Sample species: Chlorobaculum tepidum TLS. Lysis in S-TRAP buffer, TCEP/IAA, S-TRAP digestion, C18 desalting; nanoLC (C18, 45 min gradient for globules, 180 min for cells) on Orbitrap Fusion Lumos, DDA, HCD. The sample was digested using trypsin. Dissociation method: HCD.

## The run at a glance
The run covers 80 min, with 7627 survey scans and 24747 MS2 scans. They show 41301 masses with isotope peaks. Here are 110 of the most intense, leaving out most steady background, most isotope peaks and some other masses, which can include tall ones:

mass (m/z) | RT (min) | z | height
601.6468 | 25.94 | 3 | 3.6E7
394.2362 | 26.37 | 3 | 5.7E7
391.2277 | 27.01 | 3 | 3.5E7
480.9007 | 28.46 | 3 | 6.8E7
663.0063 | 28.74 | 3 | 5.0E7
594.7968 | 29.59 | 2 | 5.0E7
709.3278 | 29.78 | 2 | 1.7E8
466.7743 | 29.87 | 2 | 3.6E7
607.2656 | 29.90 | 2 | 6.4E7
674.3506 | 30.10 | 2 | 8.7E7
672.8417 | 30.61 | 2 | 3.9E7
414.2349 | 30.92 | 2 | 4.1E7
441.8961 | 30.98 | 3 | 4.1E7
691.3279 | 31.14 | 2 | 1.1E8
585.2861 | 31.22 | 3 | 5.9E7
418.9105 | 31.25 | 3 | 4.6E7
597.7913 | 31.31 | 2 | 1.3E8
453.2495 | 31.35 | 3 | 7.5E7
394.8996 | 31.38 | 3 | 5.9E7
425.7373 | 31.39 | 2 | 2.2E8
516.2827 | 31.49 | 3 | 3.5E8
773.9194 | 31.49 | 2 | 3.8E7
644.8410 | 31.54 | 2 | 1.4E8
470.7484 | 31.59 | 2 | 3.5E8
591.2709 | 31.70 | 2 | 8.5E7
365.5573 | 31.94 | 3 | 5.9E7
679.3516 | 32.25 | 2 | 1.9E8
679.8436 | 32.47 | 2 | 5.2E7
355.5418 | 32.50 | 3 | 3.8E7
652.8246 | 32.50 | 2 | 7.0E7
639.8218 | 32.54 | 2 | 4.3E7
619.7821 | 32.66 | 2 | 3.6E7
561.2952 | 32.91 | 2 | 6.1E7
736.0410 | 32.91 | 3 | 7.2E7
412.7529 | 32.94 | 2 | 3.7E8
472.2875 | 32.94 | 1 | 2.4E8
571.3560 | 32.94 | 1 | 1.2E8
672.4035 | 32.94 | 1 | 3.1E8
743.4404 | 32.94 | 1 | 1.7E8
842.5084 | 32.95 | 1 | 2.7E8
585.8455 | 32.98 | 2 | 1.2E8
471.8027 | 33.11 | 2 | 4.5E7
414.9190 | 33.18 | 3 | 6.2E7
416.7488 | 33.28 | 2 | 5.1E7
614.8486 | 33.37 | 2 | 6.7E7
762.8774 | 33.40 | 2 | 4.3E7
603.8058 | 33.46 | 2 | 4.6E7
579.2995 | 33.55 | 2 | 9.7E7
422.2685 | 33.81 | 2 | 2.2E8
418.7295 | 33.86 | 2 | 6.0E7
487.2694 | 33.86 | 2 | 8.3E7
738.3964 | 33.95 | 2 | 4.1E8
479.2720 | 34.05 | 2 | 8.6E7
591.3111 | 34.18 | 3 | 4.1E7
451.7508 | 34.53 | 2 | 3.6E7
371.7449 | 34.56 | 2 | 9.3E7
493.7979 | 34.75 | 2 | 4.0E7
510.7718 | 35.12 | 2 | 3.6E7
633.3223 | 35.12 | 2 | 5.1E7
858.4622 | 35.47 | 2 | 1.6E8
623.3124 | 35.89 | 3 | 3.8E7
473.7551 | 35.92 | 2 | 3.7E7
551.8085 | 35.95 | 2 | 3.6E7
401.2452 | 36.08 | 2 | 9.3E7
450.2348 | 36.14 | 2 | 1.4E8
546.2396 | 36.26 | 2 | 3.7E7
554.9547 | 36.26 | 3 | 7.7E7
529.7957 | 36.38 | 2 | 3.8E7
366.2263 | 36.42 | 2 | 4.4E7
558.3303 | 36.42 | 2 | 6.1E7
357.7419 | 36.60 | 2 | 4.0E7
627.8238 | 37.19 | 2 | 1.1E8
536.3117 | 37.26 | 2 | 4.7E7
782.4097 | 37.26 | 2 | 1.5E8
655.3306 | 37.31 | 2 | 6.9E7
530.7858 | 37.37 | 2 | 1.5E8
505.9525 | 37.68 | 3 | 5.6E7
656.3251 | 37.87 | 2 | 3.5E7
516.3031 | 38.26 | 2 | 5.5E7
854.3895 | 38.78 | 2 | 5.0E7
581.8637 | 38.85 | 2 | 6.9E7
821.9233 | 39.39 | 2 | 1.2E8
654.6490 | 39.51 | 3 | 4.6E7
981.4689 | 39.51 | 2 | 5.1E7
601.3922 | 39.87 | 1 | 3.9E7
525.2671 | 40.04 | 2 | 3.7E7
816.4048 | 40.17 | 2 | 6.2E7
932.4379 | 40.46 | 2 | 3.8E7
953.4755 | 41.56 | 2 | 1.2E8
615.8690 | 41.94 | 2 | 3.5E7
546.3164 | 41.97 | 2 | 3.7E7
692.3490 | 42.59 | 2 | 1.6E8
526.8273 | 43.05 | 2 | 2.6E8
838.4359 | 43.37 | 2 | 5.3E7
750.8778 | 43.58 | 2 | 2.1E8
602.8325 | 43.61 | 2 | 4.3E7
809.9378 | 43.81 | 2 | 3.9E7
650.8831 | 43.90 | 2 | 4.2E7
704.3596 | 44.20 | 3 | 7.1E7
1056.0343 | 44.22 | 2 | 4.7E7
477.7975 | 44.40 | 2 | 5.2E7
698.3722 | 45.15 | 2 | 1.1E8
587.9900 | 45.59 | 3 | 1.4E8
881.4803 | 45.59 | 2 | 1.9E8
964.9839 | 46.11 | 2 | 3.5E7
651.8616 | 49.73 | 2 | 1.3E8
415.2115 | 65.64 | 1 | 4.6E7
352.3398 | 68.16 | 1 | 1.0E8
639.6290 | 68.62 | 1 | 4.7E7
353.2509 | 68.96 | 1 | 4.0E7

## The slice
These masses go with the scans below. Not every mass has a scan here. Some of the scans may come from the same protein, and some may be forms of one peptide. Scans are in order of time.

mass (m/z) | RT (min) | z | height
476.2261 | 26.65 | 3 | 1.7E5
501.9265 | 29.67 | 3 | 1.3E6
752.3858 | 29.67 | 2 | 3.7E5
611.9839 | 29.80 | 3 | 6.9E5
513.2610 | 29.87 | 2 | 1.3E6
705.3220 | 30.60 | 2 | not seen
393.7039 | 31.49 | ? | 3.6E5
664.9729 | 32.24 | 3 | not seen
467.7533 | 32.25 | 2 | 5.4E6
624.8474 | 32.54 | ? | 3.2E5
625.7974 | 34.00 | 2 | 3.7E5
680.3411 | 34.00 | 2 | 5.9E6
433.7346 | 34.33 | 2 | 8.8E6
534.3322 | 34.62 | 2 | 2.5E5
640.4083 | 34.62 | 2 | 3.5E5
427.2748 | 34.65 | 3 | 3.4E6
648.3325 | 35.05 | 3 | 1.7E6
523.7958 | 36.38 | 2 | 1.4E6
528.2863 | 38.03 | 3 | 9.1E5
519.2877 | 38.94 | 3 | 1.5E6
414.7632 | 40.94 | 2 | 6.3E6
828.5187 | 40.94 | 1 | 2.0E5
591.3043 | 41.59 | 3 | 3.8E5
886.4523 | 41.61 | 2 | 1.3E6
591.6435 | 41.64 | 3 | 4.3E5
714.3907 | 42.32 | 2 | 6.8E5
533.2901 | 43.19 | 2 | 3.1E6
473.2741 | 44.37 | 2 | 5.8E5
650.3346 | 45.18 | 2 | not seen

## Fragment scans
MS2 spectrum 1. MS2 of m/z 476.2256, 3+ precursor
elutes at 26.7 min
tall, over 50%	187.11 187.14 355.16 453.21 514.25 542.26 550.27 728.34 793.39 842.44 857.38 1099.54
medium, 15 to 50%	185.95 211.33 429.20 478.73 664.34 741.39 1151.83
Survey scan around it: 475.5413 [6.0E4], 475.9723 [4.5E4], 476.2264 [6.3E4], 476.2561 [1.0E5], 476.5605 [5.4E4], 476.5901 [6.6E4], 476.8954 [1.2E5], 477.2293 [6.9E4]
Annotation: 429.20: y6(2+); 453.21: b5-H2O; 478.73: y7(2+); 514.25: y8(2+); 664.34: y5-CH4SO; 728.34: y5; 793.39: y6-CH4SO; 857.38: y6
Best match: QGDVAVEDYM[+15.9949]RK [probable]

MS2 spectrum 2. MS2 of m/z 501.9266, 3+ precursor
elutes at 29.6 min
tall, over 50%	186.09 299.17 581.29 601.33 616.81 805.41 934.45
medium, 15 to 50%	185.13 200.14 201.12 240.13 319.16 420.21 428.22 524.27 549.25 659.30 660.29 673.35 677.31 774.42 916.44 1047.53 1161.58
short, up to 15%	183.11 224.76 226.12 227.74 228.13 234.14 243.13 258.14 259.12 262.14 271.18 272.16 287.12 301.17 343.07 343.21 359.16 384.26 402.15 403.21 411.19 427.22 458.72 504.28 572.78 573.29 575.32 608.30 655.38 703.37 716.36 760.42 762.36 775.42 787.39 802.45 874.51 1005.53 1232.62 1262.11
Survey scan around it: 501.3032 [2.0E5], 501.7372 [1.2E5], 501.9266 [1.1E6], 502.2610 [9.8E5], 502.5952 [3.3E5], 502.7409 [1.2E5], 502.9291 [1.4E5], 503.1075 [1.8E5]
Annotation: 185.13: internal AI; 186.09: internal AN; 240.13: internal EK-H2O; 243.13: internal IE; 258.14: internal EK; 262.14: y2; 272.16: b3; 319.16: y3; 359.16: internal QET; 403.21: y7(2+); 420.21: y4; 428.22: internal ANIE; 458.72: y8-H2O(2+); 524.27: y9(2+); 549.25: y5; 572.78: y10-NH3(2+); 573.29: y10-NH3(2+)+i; 581.29: y10(2+); 608.30: y11-NH3(2+); 616.81: y11(2+); 659.30: y6-H2O; 660.29: y6-NH3; 673.35: y12(2+); 677.31: y6; 787.39: y7-H2O; 805.41: y7; 916.44: y8-H2O; 934.45: y8; 1047.53: y9; 1161.58: y10; 1232.62: y11
Best match: SAIANIEKQETGDK [confident]
Probably mixed in: NLAQASEIR, charge 2, m/z 501.27; its peaks: 228.13: b2; 299.17: b3; 504.28: y4; 575.32: y5; 703.37: y6

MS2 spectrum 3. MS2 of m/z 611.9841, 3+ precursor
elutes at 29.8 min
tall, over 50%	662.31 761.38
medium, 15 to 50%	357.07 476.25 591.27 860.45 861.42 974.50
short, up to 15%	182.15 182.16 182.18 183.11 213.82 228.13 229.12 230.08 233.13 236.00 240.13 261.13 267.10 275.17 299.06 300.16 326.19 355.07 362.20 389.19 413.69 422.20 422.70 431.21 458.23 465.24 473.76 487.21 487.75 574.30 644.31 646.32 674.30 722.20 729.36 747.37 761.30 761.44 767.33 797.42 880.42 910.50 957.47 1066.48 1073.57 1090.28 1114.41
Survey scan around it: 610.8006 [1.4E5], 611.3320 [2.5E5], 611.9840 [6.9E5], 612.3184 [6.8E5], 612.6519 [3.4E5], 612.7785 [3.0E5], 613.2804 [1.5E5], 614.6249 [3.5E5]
Annotation: 228.13: internal NL; 230.08: internal DN; 233.13: a2; 261.13: b2; 275.17: y3; 362.20: y4; 389.19: b3; 422.20: b7-H2O(2+); 422.70: b7-NH3(2+); 431.21: b7(2+); 476.25: y5; 487.75: b8(2+); 591.27: y6; 644.31: y7-H2O; 646.32: b5; 662.31: y7; 729.36: b6-H2O; 747.37: b6; 761.38: y8; 797.42: b7-CH4SO; 860.45: y9; 861.42: b7; 910.50: b8-CH4SO; 957.47: b8-NH3; 974.50: b8; 1073.57: b9
Best match: M[+15.9949]IQKETNLVVADNSGAK [confident]

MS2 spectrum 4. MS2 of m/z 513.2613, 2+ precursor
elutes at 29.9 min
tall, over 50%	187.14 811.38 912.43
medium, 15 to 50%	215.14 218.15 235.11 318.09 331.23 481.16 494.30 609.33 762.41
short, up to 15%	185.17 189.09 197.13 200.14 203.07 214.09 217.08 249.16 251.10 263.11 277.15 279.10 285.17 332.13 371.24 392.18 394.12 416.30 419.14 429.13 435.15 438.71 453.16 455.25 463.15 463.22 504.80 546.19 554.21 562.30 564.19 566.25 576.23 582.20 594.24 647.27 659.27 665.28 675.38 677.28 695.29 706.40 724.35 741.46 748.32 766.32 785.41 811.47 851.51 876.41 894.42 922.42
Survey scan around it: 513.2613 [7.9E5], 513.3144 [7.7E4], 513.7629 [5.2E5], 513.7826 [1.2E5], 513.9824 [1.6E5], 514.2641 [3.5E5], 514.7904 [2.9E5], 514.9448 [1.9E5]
Annotation: 187.14: a2; 189.09: internal TS; 197.13: b2-H2O; 200.14: y2-H2O; 203.07: internal SD; 215.14: b2; 218.15: y2; 249.16: internal YL-CO; 251.10: internal DY-CO; 277.15: internal YL; 279.10: internal DY; 318.09: internal SDD; 331.23: y3; 392.18: internal DYL; 394.12: internal DDY; 419.14: internal TSDD; 463.22: internal DYLA; 481.16: internal SDDY; 494.30: y4; 609.33: y5; 677.28: b6-H2O; 695.29: b6; 724.35: y6; 811.38: y7; 894.42: y8-H2O; 912.43: y8
Best match: ITSDDYLAK [confident]

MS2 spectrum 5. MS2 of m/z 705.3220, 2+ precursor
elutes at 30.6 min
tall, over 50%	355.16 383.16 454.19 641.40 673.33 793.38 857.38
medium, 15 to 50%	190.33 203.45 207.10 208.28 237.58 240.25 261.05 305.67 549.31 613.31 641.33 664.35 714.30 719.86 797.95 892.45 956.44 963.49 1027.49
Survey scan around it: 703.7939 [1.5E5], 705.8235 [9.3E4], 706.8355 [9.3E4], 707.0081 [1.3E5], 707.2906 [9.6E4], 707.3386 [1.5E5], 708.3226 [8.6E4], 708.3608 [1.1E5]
Annotation: 355.16: a4; 383.16: b4; 454.19: b5; 549.31: y4-CH4SO; 613.31: y4; 793.38: y6-CH4SO; 857.38: y6; 892.45: y7-CH4SO; 956.44: y7; 963.49: y8-CH4SO; 1027.49: y8
Best match: [-17.0265]-QGDVAVEDYM[+15.9949]RK [probable]

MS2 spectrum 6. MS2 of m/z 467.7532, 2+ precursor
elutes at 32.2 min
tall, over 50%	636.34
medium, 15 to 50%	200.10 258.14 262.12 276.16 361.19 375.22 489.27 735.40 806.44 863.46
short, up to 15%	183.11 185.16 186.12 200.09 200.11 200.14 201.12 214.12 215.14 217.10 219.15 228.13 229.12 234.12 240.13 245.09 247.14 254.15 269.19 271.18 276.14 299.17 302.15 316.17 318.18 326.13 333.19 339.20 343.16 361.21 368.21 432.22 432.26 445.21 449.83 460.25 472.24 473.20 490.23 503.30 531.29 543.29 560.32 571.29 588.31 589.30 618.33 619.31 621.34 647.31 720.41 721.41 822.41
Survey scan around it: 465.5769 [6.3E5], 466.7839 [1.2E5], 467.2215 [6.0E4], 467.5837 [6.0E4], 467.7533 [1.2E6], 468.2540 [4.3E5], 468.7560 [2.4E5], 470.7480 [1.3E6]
Annotation: 186.12: internal NV-CO; 200.10: b3; 201.12: internal VE-CO; 214.12: internal NV; 219.15: internal VF-CO; 228.13: internal GAV; 229.12: internal VE; 234.12: internal FN-CO; 247.14: internal VF; 258.14: y2-H2O; 262.12: internal FN; 271.18: a4; 276.16: y2; 299.17: b4; 318.18: internal AVF; 343.16: internal NVE; 361.19: internal VFN; 368.21: y6(2+); 375.22: y3; 432.22: internal AVFN; 460.25: internal VFNV; 472.24: y4-NH3; 489.27: y4; 490.23: internal FNVE; 618.33: y5-H2O; 619.31: y5-NH3; 636.34: y5; 735.40: y6; 806.44: y7; 863.46: y8
Best match: AGAVFNVEK [confident]

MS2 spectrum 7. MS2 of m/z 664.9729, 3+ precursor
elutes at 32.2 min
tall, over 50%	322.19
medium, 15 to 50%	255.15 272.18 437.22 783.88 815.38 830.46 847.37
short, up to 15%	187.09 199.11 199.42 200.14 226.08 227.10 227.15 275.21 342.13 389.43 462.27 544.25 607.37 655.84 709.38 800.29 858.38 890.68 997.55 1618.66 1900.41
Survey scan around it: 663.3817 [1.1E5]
Annotation: 272.18: a2; 275.21: y2; 815.38: y15-CH4SO(2+); 830.46: y7; 847.37: y15(2+)
Best match: WLPEDM[+15.9949]GGNM[+15.9949]PESEIKK [possible]

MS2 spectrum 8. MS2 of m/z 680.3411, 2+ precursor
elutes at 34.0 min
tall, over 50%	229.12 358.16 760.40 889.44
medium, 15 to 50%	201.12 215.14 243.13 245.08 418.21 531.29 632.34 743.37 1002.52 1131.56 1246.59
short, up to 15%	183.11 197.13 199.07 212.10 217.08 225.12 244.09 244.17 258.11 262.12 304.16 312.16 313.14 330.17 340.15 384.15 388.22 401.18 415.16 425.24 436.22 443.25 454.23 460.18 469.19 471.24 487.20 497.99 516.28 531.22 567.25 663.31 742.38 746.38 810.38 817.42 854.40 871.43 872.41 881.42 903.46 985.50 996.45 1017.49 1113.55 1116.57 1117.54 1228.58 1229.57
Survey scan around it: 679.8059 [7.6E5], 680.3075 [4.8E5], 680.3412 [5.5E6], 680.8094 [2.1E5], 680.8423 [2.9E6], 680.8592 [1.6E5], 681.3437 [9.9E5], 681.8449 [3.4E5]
Annotation: 197.13: internal TI-H2O; 201.12: a2; 215.14: internal TI; 225.12: internal EL-H2O; 229.12: b2; 243.13: internal EL; 244.09: internal NE; 245.08: internal DE; 258.11: internal EQ; 304.16: y2; 330.17: a3; 340.15: b3-H2O; 358.16: b3; 401.18: y3-NH3; 418.21: y3; 436.22: y7-H2O(2+); 443.25: a4; 471.24: b4; 487.20: internal DELE; 531.29: y4; 632.34: y5; 742.38: y6-H2O; 743.37: y6-NH3; 760.40: y6; 871.43: y7-H2O; 872.41: y7-NH3; 889.44: y7; 985.50: y8-NH3; 1002.52: y8; 1113.55: y9-H2O; 1131.56: y9; 1228.58: y10-H2O; 1229.57: y10-NH3; 1246.59: y10
Best match: IDELEQTINER [confident]
Probably mixed in: ESFNAFM[+15.9949]TGNPK, charge 2, m/z 679.81; its peaks: 217.08: b2; 244.17: y2; 516.28: y5; 663.31: y6; 810.38: y7; 881.42: y8

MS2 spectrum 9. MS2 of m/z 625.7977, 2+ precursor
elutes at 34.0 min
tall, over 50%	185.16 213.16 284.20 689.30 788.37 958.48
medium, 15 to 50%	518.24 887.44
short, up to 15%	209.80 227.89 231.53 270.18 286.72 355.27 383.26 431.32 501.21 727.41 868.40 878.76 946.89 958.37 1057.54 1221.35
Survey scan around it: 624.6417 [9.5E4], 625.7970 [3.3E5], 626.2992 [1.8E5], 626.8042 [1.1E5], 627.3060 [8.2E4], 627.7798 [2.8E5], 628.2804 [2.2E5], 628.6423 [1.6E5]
Annotation: nothing assigned
Best match: not identified

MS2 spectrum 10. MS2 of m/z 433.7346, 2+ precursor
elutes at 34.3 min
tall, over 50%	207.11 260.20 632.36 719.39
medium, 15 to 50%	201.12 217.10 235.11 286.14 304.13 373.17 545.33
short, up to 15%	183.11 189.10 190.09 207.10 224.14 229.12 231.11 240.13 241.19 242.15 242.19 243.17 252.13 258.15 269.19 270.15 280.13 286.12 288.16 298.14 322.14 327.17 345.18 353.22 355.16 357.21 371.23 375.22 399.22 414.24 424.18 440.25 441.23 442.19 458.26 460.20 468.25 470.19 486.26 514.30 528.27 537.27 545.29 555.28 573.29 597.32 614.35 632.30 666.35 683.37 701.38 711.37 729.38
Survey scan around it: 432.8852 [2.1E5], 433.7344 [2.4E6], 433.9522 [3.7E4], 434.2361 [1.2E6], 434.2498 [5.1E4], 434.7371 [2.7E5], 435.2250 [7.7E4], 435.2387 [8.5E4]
Annotation: 183.11: internal SI-H2O; 201.12: internal SI; 207.11: a2; 217.10: b2-H2O; 229.12: internal DL; 235.11: b2; 240.13: internal SIG-H2O; 242.19: y2-H2O; 243.17: y2-NH3; 258.15: internal SIG; 260.20: y2; 270.15: internal SSI-H2O; 286.14: internal IGD; 288.16: internal SSI; 304.13: b3-H2O; 322.14: b3; 345.18: internal SSIG; 357.21: y3-H2O; 373.17: internal SIGD; 375.22: y3; 399.22: internal IGDL; 414.24: y4-H2O; 545.33: y5; 614.35: y6-H2O; 632.36: y6; 701.38: y7-H2O; 719.39: y7
Best match: FSSIGDLK [confident]

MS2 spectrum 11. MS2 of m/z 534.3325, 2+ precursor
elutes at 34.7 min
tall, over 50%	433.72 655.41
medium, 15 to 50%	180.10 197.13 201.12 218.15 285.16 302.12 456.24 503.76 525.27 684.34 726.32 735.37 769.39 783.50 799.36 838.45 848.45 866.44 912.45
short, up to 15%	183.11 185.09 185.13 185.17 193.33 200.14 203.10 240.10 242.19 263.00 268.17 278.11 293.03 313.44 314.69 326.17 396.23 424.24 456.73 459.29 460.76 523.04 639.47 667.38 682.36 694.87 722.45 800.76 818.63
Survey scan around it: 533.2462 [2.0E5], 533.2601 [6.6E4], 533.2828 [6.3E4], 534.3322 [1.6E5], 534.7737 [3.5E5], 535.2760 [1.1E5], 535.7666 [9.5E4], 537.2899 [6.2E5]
Annotation: 200.14: y2-H2O; 201.12: y2-NH3; 218.15: y2; 285.16: b3; 396.23: b4-NH3; 459.29: y4; 655.41: y6; 722.45: b7; 783.50: y7
Best match: GNIKPVLQAK [confident]

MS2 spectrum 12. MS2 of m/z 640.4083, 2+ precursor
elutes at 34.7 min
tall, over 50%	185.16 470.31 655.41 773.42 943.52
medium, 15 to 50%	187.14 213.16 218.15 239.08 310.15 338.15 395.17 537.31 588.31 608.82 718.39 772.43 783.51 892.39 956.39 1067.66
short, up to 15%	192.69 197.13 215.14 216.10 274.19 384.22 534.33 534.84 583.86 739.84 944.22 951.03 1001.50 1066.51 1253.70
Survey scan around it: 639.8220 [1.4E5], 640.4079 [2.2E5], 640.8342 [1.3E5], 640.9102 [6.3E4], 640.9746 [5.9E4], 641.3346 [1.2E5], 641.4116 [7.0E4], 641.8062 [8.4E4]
Against scan 11, this peptide measures about 212.15 Da heavier. The two peak together, so the shorter may have broken off the longer in the ion source. Shared peaks include that scan's y2, y6 and y7.
Annotation: 185.16: a2; 213.16: b2; 218.15: y2; 384.22: b4; 534.33: y10(2+); 583.86: y11(2+); 655.41: y6; 783.51: y7; 1067.66: y10
Best match: IVGNIKPVLQAK [confident]

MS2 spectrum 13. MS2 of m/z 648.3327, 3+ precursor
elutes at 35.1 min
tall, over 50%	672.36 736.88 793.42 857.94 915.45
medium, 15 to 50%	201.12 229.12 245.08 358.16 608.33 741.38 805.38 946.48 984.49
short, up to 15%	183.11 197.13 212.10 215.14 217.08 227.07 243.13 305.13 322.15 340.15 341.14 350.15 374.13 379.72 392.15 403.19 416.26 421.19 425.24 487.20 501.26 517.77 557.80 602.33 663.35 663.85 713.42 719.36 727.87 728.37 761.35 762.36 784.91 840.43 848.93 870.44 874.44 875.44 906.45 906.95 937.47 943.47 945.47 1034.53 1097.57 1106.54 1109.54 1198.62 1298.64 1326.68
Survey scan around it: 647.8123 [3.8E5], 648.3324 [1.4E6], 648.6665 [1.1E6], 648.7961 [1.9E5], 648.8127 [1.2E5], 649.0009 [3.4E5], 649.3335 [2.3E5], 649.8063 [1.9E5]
Annotation: 197.13: internal TI-H2O; 201.12: a2; 215.14: internal TI; 217.08: internal DE-CO; 227.07: internal DE-H2O; 229.12: b2; 243.13: internal EL; 245.08: internal DE; 340.15: b3-H2O; 358.16: b3; 379.72: y6(2+); 416.26: y3; 487.20: internal DELE; 501.26: y8(2+); 557.80: y9(2+); 602.33: y5; 608.33: y10(2+); 663.35: y11-H2O(2+); 663.85: y11-NH3(2+); 672.36: y11(2+); 727.87: y12-H2O(2+); 728.37: y12-NH3(2+); 736.88: y12(2+); 784.91: y13-NH3(2+); 793.42: y13(2+); 848.93: y14-H2O(2+); 857.94: y14(2+); 870.44: y7-NH3; 906.45: y15-H2O(2+); 906.95: y15-NH3(2+); 915.45: y15(2+); 984.49: y8-NH3; 1097.57: y9-NH3; 1198.62: y10-NH3; 1326.68: y11-NH3
Best match: IDELEQTINERGEQIR [confident]

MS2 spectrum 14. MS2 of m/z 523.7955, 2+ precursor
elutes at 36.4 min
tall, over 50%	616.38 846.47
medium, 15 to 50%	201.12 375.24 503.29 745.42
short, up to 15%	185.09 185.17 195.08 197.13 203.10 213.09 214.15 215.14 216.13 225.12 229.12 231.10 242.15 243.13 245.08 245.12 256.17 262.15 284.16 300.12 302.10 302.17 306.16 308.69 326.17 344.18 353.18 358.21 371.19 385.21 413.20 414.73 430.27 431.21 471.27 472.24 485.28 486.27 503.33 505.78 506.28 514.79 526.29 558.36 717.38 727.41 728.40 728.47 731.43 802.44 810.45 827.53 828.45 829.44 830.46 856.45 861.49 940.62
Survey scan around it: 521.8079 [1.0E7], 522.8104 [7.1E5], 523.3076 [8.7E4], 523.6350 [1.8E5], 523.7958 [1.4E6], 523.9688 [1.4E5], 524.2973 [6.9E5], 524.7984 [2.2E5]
Annotation: 197.13: internal LT-H2O; 201.12: b2; 203.10: internal TE-CO; 213.09: internal TE-H2O; 214.15: internal LQ-CO; 215.14: internal LT; 225.12: internal EL-H2O; 231.10: internal TE; 242.15: internal LQ; 243.13: internal EL; 245.12: y2-NH3; 262.15: y2; 284.16: b3-H2O; 302.17: b3; 308.69: y5(2+); 326.17: internal LTE-H2O; 344.18: internal LTE; 353.18: internal ELQ-H2O; 358.21: y3-NH3; 371.19: internal ELQ; 375.24: y3; 413.20: b4-H2O; 414.73: y7-H2O(2+); 431.21: b4; 471.27: y8-H2O(2+); 472.24: internal TELQ; 485.28: y4-H2O; 486.27: y4-NH3; 503.29: y4; 514.79: parent-H2O(2+); 526.29: b5-H2O; 616.38: y5; 727.41: y6-H2O; 728.40: y6-NH3; 745.42: y6; 828.45: y7-H2O; 829.44: y7-NH3; 846.47: y7
Best match: SLTELQLSR [confident]

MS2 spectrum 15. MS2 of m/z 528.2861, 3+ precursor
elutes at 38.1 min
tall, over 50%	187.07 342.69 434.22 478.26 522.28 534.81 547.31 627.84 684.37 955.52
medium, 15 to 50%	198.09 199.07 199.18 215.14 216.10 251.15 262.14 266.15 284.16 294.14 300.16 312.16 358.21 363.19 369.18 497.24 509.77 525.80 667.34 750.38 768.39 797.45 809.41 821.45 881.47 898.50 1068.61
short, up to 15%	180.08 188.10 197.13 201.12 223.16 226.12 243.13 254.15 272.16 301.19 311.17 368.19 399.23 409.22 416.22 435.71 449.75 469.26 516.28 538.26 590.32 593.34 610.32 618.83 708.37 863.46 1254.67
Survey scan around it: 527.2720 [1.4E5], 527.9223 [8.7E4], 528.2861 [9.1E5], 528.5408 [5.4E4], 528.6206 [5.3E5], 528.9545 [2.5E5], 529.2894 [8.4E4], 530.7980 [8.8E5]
Annotation: 187.07: internal GE; 188.10: a2; 197.13: internal TI-H2O; 198.09: b2-H2O; 199.07: b2-NH3; 201.12: internal SI; 215.14: internal TI; 216.10: b2; 223.16: internal IH-CO; 243.13: internal EL; 251.15: internal IH; 254.15: internal LGT-H2O; 262.14: y2; 272.16: internal LGT; 300.16: internal IGE; 301.19: a3; 311.17: b3-H2O; 312.16: b3-NH3; 342.69: y6(2+); 363.19: y3; 368.19: b4-H2O; 369.18: b4-NH3; 399.23: y7(2+); 409.22: internal GTIH; 416.22: y4-H2O; 434.22: y4; 449.75: y8(2+); 469.26: y9-H2O(2+); 478.26: y9(2+); 497.24: b5-H2O; 509.77: b10-H2O(2+); 522.28: parent-H2O(3+); 525.80: y10-H2O(2+); 534.81: y10(2+); 547.31: y5; 590.32: y11-H2O(2+); 610.32: b6-H2O; 618.83: y12-H2O(2+); 627.84: y12(2+); 667.34: b7-H2O; 684.37: y6; 768.39: b8-H2O; 797.45: y7; 881.47: b9-H2O; 898.50: y8; 955.52: y9; 1068.61: y10; 1254.67: y12
Best match: QSIGELGTIHIATDK [confident]

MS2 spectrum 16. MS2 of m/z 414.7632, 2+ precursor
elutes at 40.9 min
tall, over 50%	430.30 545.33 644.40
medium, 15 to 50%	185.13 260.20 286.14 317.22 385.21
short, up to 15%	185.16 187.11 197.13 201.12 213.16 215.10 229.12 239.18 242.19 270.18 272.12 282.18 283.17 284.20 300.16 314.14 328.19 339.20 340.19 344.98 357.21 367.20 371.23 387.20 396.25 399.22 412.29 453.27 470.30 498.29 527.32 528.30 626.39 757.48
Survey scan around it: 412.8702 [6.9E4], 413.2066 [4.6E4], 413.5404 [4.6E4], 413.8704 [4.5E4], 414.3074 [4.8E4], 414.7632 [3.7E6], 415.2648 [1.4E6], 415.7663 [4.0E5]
Annotation: 185.13: b2; 185.16: internal LV-CO; 187.11: internal VD-CO; 201.12: internal DL-CO; 213.16: internal LV; 215.10: internal VD; 229.12: internal DL; 242.19: y2-H2O; 260.20: y2; 284.20: b3; 286.14: internal DLG; 317.22: y3; 328.19: internal LVD; 371.23: a4; 385.21: internal VDLG; 399.22: b4; 412.29: y4-H2O; 430.30: y4; 527.32: y5-H2O; 528.30: y5-NH3; 545.33: y5; 626.39: y6-H2O; 644.40: y6; 757.48: y7
Best match: ALVDLGLK [confident]

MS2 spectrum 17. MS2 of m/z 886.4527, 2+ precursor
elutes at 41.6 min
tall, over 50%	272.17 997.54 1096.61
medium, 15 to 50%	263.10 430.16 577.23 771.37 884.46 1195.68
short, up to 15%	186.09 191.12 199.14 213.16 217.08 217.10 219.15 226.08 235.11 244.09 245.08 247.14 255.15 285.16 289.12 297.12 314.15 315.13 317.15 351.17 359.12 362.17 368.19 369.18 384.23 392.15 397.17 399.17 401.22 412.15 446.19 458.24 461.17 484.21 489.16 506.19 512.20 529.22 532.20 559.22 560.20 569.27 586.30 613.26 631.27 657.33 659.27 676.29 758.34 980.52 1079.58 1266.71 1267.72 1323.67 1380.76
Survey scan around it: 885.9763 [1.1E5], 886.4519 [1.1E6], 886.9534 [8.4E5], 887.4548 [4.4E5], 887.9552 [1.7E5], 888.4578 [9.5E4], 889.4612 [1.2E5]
Annotation: 186.09: internal NA; 199.14: internal VV; 213.16: internal VL; 217.08: internal DE-CO; 226.08: internal EN-H2O; 235.11: a2; 244.09: internal EN; 245.08: internal DE; 255.15: y2-NH3; 263.10: b2; 272.17: y2; 285.16: internal NAV; 297.12: internal ENA-H2O; 314.15: internal NAQ; 315.13: internal ENA; 359.12: internal DEN; 384.23: internal NAVV; 392.15: b3; 401.22: y3; 430.16: internal DENA; 458.24: y4; 489.16: b4-NH3; 506.19: b4; 559.22: b5-H2O; 560.20: b5-NH3; 569.27: y5-NH3; 577.23: b5; 586.30: y5; 657.33: y6; 659.27: b6-NH3; 676.29: b6; 758.34: b7-NH3; 771.37: y7; 884.46: y8; 980.52: y9-NH3; 997.54: y9; 1079.58: y10-NH3; 1096.61: y10; 1195.68: y11; 1266.71: y12; 1267.72: y12+i; 1380.76: y13
Best match: FDENAVVLLNAQGEPR [confident]

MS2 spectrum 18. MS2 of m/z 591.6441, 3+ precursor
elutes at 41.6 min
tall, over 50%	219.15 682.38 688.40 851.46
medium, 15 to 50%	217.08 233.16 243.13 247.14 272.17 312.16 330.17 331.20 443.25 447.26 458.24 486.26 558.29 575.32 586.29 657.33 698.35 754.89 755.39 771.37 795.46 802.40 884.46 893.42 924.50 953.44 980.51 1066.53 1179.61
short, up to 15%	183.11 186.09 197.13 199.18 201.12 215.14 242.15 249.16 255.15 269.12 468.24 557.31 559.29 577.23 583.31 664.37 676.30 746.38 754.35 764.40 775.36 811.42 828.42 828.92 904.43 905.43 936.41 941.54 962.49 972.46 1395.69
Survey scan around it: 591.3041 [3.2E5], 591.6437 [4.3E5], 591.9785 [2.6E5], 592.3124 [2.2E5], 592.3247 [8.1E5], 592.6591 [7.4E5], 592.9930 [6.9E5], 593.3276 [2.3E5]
Annotation: 255.15: y2-NH3; 272.17: y2; 458.24: y4; 577.23: b5; 586.29: y5; 657.33: y6; 676.30: b6; 682.38: y13-NH3(2+); 754.35: y7-NH3; 771.37: y7; 775.36: b7; 884.46: y8
Best match: FDENAVVLLNAQGEPR via the M+1 peak [probable]

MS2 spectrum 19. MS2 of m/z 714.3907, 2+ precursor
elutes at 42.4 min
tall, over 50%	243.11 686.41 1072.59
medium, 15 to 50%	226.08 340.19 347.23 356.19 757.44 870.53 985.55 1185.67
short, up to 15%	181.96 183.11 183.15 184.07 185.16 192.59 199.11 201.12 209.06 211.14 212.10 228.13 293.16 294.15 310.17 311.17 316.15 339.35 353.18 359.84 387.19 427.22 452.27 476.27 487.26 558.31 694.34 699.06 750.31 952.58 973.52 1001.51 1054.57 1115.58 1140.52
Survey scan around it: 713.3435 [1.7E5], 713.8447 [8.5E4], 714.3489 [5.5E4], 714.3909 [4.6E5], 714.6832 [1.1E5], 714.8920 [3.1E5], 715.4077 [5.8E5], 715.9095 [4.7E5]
Annotation: 183.11: internal IS-H2O; 183.15: internal PL-CO; 201.12: internal IS; 211.14: internal PL; 226.08: b2-NH3; 243.11: b2; 316.15: internal ISD; 340.19: internal PLE; 347.23: y3; 356.19: b3; 387.19: internal SDIA; 427.22: internal PLES; 476.27: y4; 686.41: y6; 757.44: y7; 870.53: y8; 985.55: y9; 1054.57: y10-H2O; 1072.59: y10; 1185.67: y11
Best match: NQISDIAPLESLK [confident]

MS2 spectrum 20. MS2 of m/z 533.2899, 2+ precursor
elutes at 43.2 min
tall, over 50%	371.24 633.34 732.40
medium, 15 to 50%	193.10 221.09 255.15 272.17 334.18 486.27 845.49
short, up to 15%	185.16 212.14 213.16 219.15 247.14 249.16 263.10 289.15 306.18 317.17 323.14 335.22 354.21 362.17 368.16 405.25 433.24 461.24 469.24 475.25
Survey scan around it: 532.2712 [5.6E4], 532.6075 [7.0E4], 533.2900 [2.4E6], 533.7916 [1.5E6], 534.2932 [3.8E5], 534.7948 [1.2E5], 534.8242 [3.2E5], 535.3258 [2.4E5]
Annotation: 185.16: internal IV-CO; 193.10: a2; 213.16: internal IV; 219.15: internal VF-CO; 221.09: b2; 247.14: internal VF; 255.15: y2-NH3; 263.10: internal FD; 272.17: y2; 306.18: a3; 317.17: y5(2+); 334.18: b3; 354.21: y3-NH3; 362.17: internal VFD; 371.24: y3; 405.25: a4; 433.24: b4; 461.24: internal VFDV; 469.24: y4-NH3; 475.25: internal IVFD; 486.27: y4; 633.34: y5; 732.40: y6; 845.49: y7
Best match: GYIVFDVPR [confident]

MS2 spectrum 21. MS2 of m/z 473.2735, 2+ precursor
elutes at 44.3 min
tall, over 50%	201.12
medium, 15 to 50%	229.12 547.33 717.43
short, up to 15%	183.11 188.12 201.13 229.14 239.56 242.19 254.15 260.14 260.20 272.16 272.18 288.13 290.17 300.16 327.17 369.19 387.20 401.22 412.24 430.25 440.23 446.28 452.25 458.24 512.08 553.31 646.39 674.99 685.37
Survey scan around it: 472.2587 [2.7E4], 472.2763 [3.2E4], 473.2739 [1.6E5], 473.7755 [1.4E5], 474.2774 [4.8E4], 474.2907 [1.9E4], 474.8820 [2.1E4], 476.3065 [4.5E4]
Annotation: 201.12: a2; 229.12: b2; 242.19: y2-H2O; 260.14: internal TW-CO; 260.20: y2; 272.16: a3; 288.13: internal TW; 300.16: b3; 369.19: internal VTW-H2O; 387.20: internal VTW; 401.22: internal TWL; 446.28: y3; 458.24: internal AVTW; 547.33: y4; 646.39: y5; 717.43: y6
Best match: DLAVTWLK [confident]

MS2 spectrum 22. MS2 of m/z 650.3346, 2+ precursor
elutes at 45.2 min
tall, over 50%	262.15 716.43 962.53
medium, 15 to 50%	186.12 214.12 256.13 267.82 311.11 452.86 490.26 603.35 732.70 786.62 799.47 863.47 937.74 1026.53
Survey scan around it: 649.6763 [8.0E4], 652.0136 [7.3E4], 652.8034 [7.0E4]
Annotation: 256.13: b3-H2O; 262.15: y2; 311.11: internal YM[+15.9949]; 490.26: y4; 603.35: y5; 716.43: y6; 799.47: y7-CH4SO; 863.47: y7; 962.53: y8-CH4SO; 1026.53: y8
Best match: SSVYM[+15.9949]LLLDSR [confident]

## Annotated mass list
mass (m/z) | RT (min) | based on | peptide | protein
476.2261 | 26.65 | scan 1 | QGDVAVEDYM[+15.9949]RK | gltX
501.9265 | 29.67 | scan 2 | SAIANIEKQETGDK | Sec translocon accessory complex subunit YajC (Q8KGA3)
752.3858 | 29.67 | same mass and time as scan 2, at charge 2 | SAIANIEKQETGDK | Sec translocon accessory complex subunit YajC (Q8KGA3)
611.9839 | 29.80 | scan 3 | M[+15.9949]IQKETNLVVADNSGAK | rplN
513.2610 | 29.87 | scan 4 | ITSDDYLAK | gltX
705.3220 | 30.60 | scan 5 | [-17.0265]-QGDVAVEDYM[+15.9949]RK | gltX
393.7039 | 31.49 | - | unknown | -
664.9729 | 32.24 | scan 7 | WLPEDM[+15.9949]GGNM[+15.9949]PESEIKK (uncertain) | gltX, if the peptide is right
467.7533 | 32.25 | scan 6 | AGAVFNVEK | gltX
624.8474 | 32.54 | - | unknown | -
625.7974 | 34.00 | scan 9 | unknown | -
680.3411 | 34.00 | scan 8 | IDELEQTINER | DUF3618 domain-containing protein (Q8KBL7)
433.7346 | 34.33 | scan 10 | FSSIGDLK | dnaN
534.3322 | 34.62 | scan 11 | GNIKPVLQAK | gltX
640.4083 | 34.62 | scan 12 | IVGNIKPVLQAK | gltX
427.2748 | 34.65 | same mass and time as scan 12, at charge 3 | IVGNIKPVLQAK | gltX
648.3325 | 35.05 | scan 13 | IDELEQTINERGEQIR | DUF3618 domain-containing protein (Q8KBL7)
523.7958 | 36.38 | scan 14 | SLTELQLSR | non-specific serine/threonine protein kinase (Q8KC98)
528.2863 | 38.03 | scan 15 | QSIGELGTIHIATDK | dnaN
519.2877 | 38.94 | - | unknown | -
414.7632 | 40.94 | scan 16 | ALVDLGLK | DUF4352 domain-containing protein (Q8KB32)
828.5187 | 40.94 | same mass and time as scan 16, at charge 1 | ALVDLGLK | DUF4352 domain-containing protein (Q8KB32)
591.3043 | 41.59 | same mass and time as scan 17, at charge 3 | FDENAVVLLNAQGEPR | rplN
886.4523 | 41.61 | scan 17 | FDENAVVLLNAQGEPR | rplN
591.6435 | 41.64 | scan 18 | FDENAVVLLNAQGEPR via the M+1 peak | rplN
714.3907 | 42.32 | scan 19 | NQISDIAPLESLK | non-specific serine/threonine protein kinase (Q8KC98)
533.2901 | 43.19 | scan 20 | GYIVFDVPR | DUF4352 domain-containing protein (Q8KB32)
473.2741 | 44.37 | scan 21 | DLAVTWLK | DUF3618 domain-containing protein (Q8KBL7)
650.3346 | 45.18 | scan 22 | SSVYM[+15.9949]LLLDSR | non-specific serine/threonine protein kinase (Q8KC98)

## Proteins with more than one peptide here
- Scans 1, 4, 5, 6, 11 and 12: 5 peptides of Glutamate--tRNA ligase (gltX, Q9F724). These scans cover residues 264-275, 319-327, 344-355 and 368-376 of its 503 residues. Scan 7 may belong here too.
- Scans 3, 17 and 18: 2 peptides of Large ribosomal subunit protein uL14 (rplN, Q8KAI2). These scans cover residues 1-17 and 79-94 of its 122 residues.
- Scans 8, 13 and 21: 3 peptides of DUF3618 domain-containing protein (CT1769, Q8KBL7). These scans cover residues 15-30 and 124-131 of its 139 residues.
- Scans 10 and 15: 2 peptides of Beta sliding clamp (dnaN, Q8KGG7). These scans cover residues 93-107 and 277-284 of its 374 residues.
- Scans 14, 19 and 22: 3 peptides of non-specific serine/threonine protein kinase (CT1526, Q8KC98). These scans cover residues 205-226 and 533-543 of its 1102 residues.
- Scans 16 and 20: 2 peptides of DUF4352 domain-containing protein (CT1966, Q8KB32). These scans cover residues 137-145 and 163-170 of its 170 residues.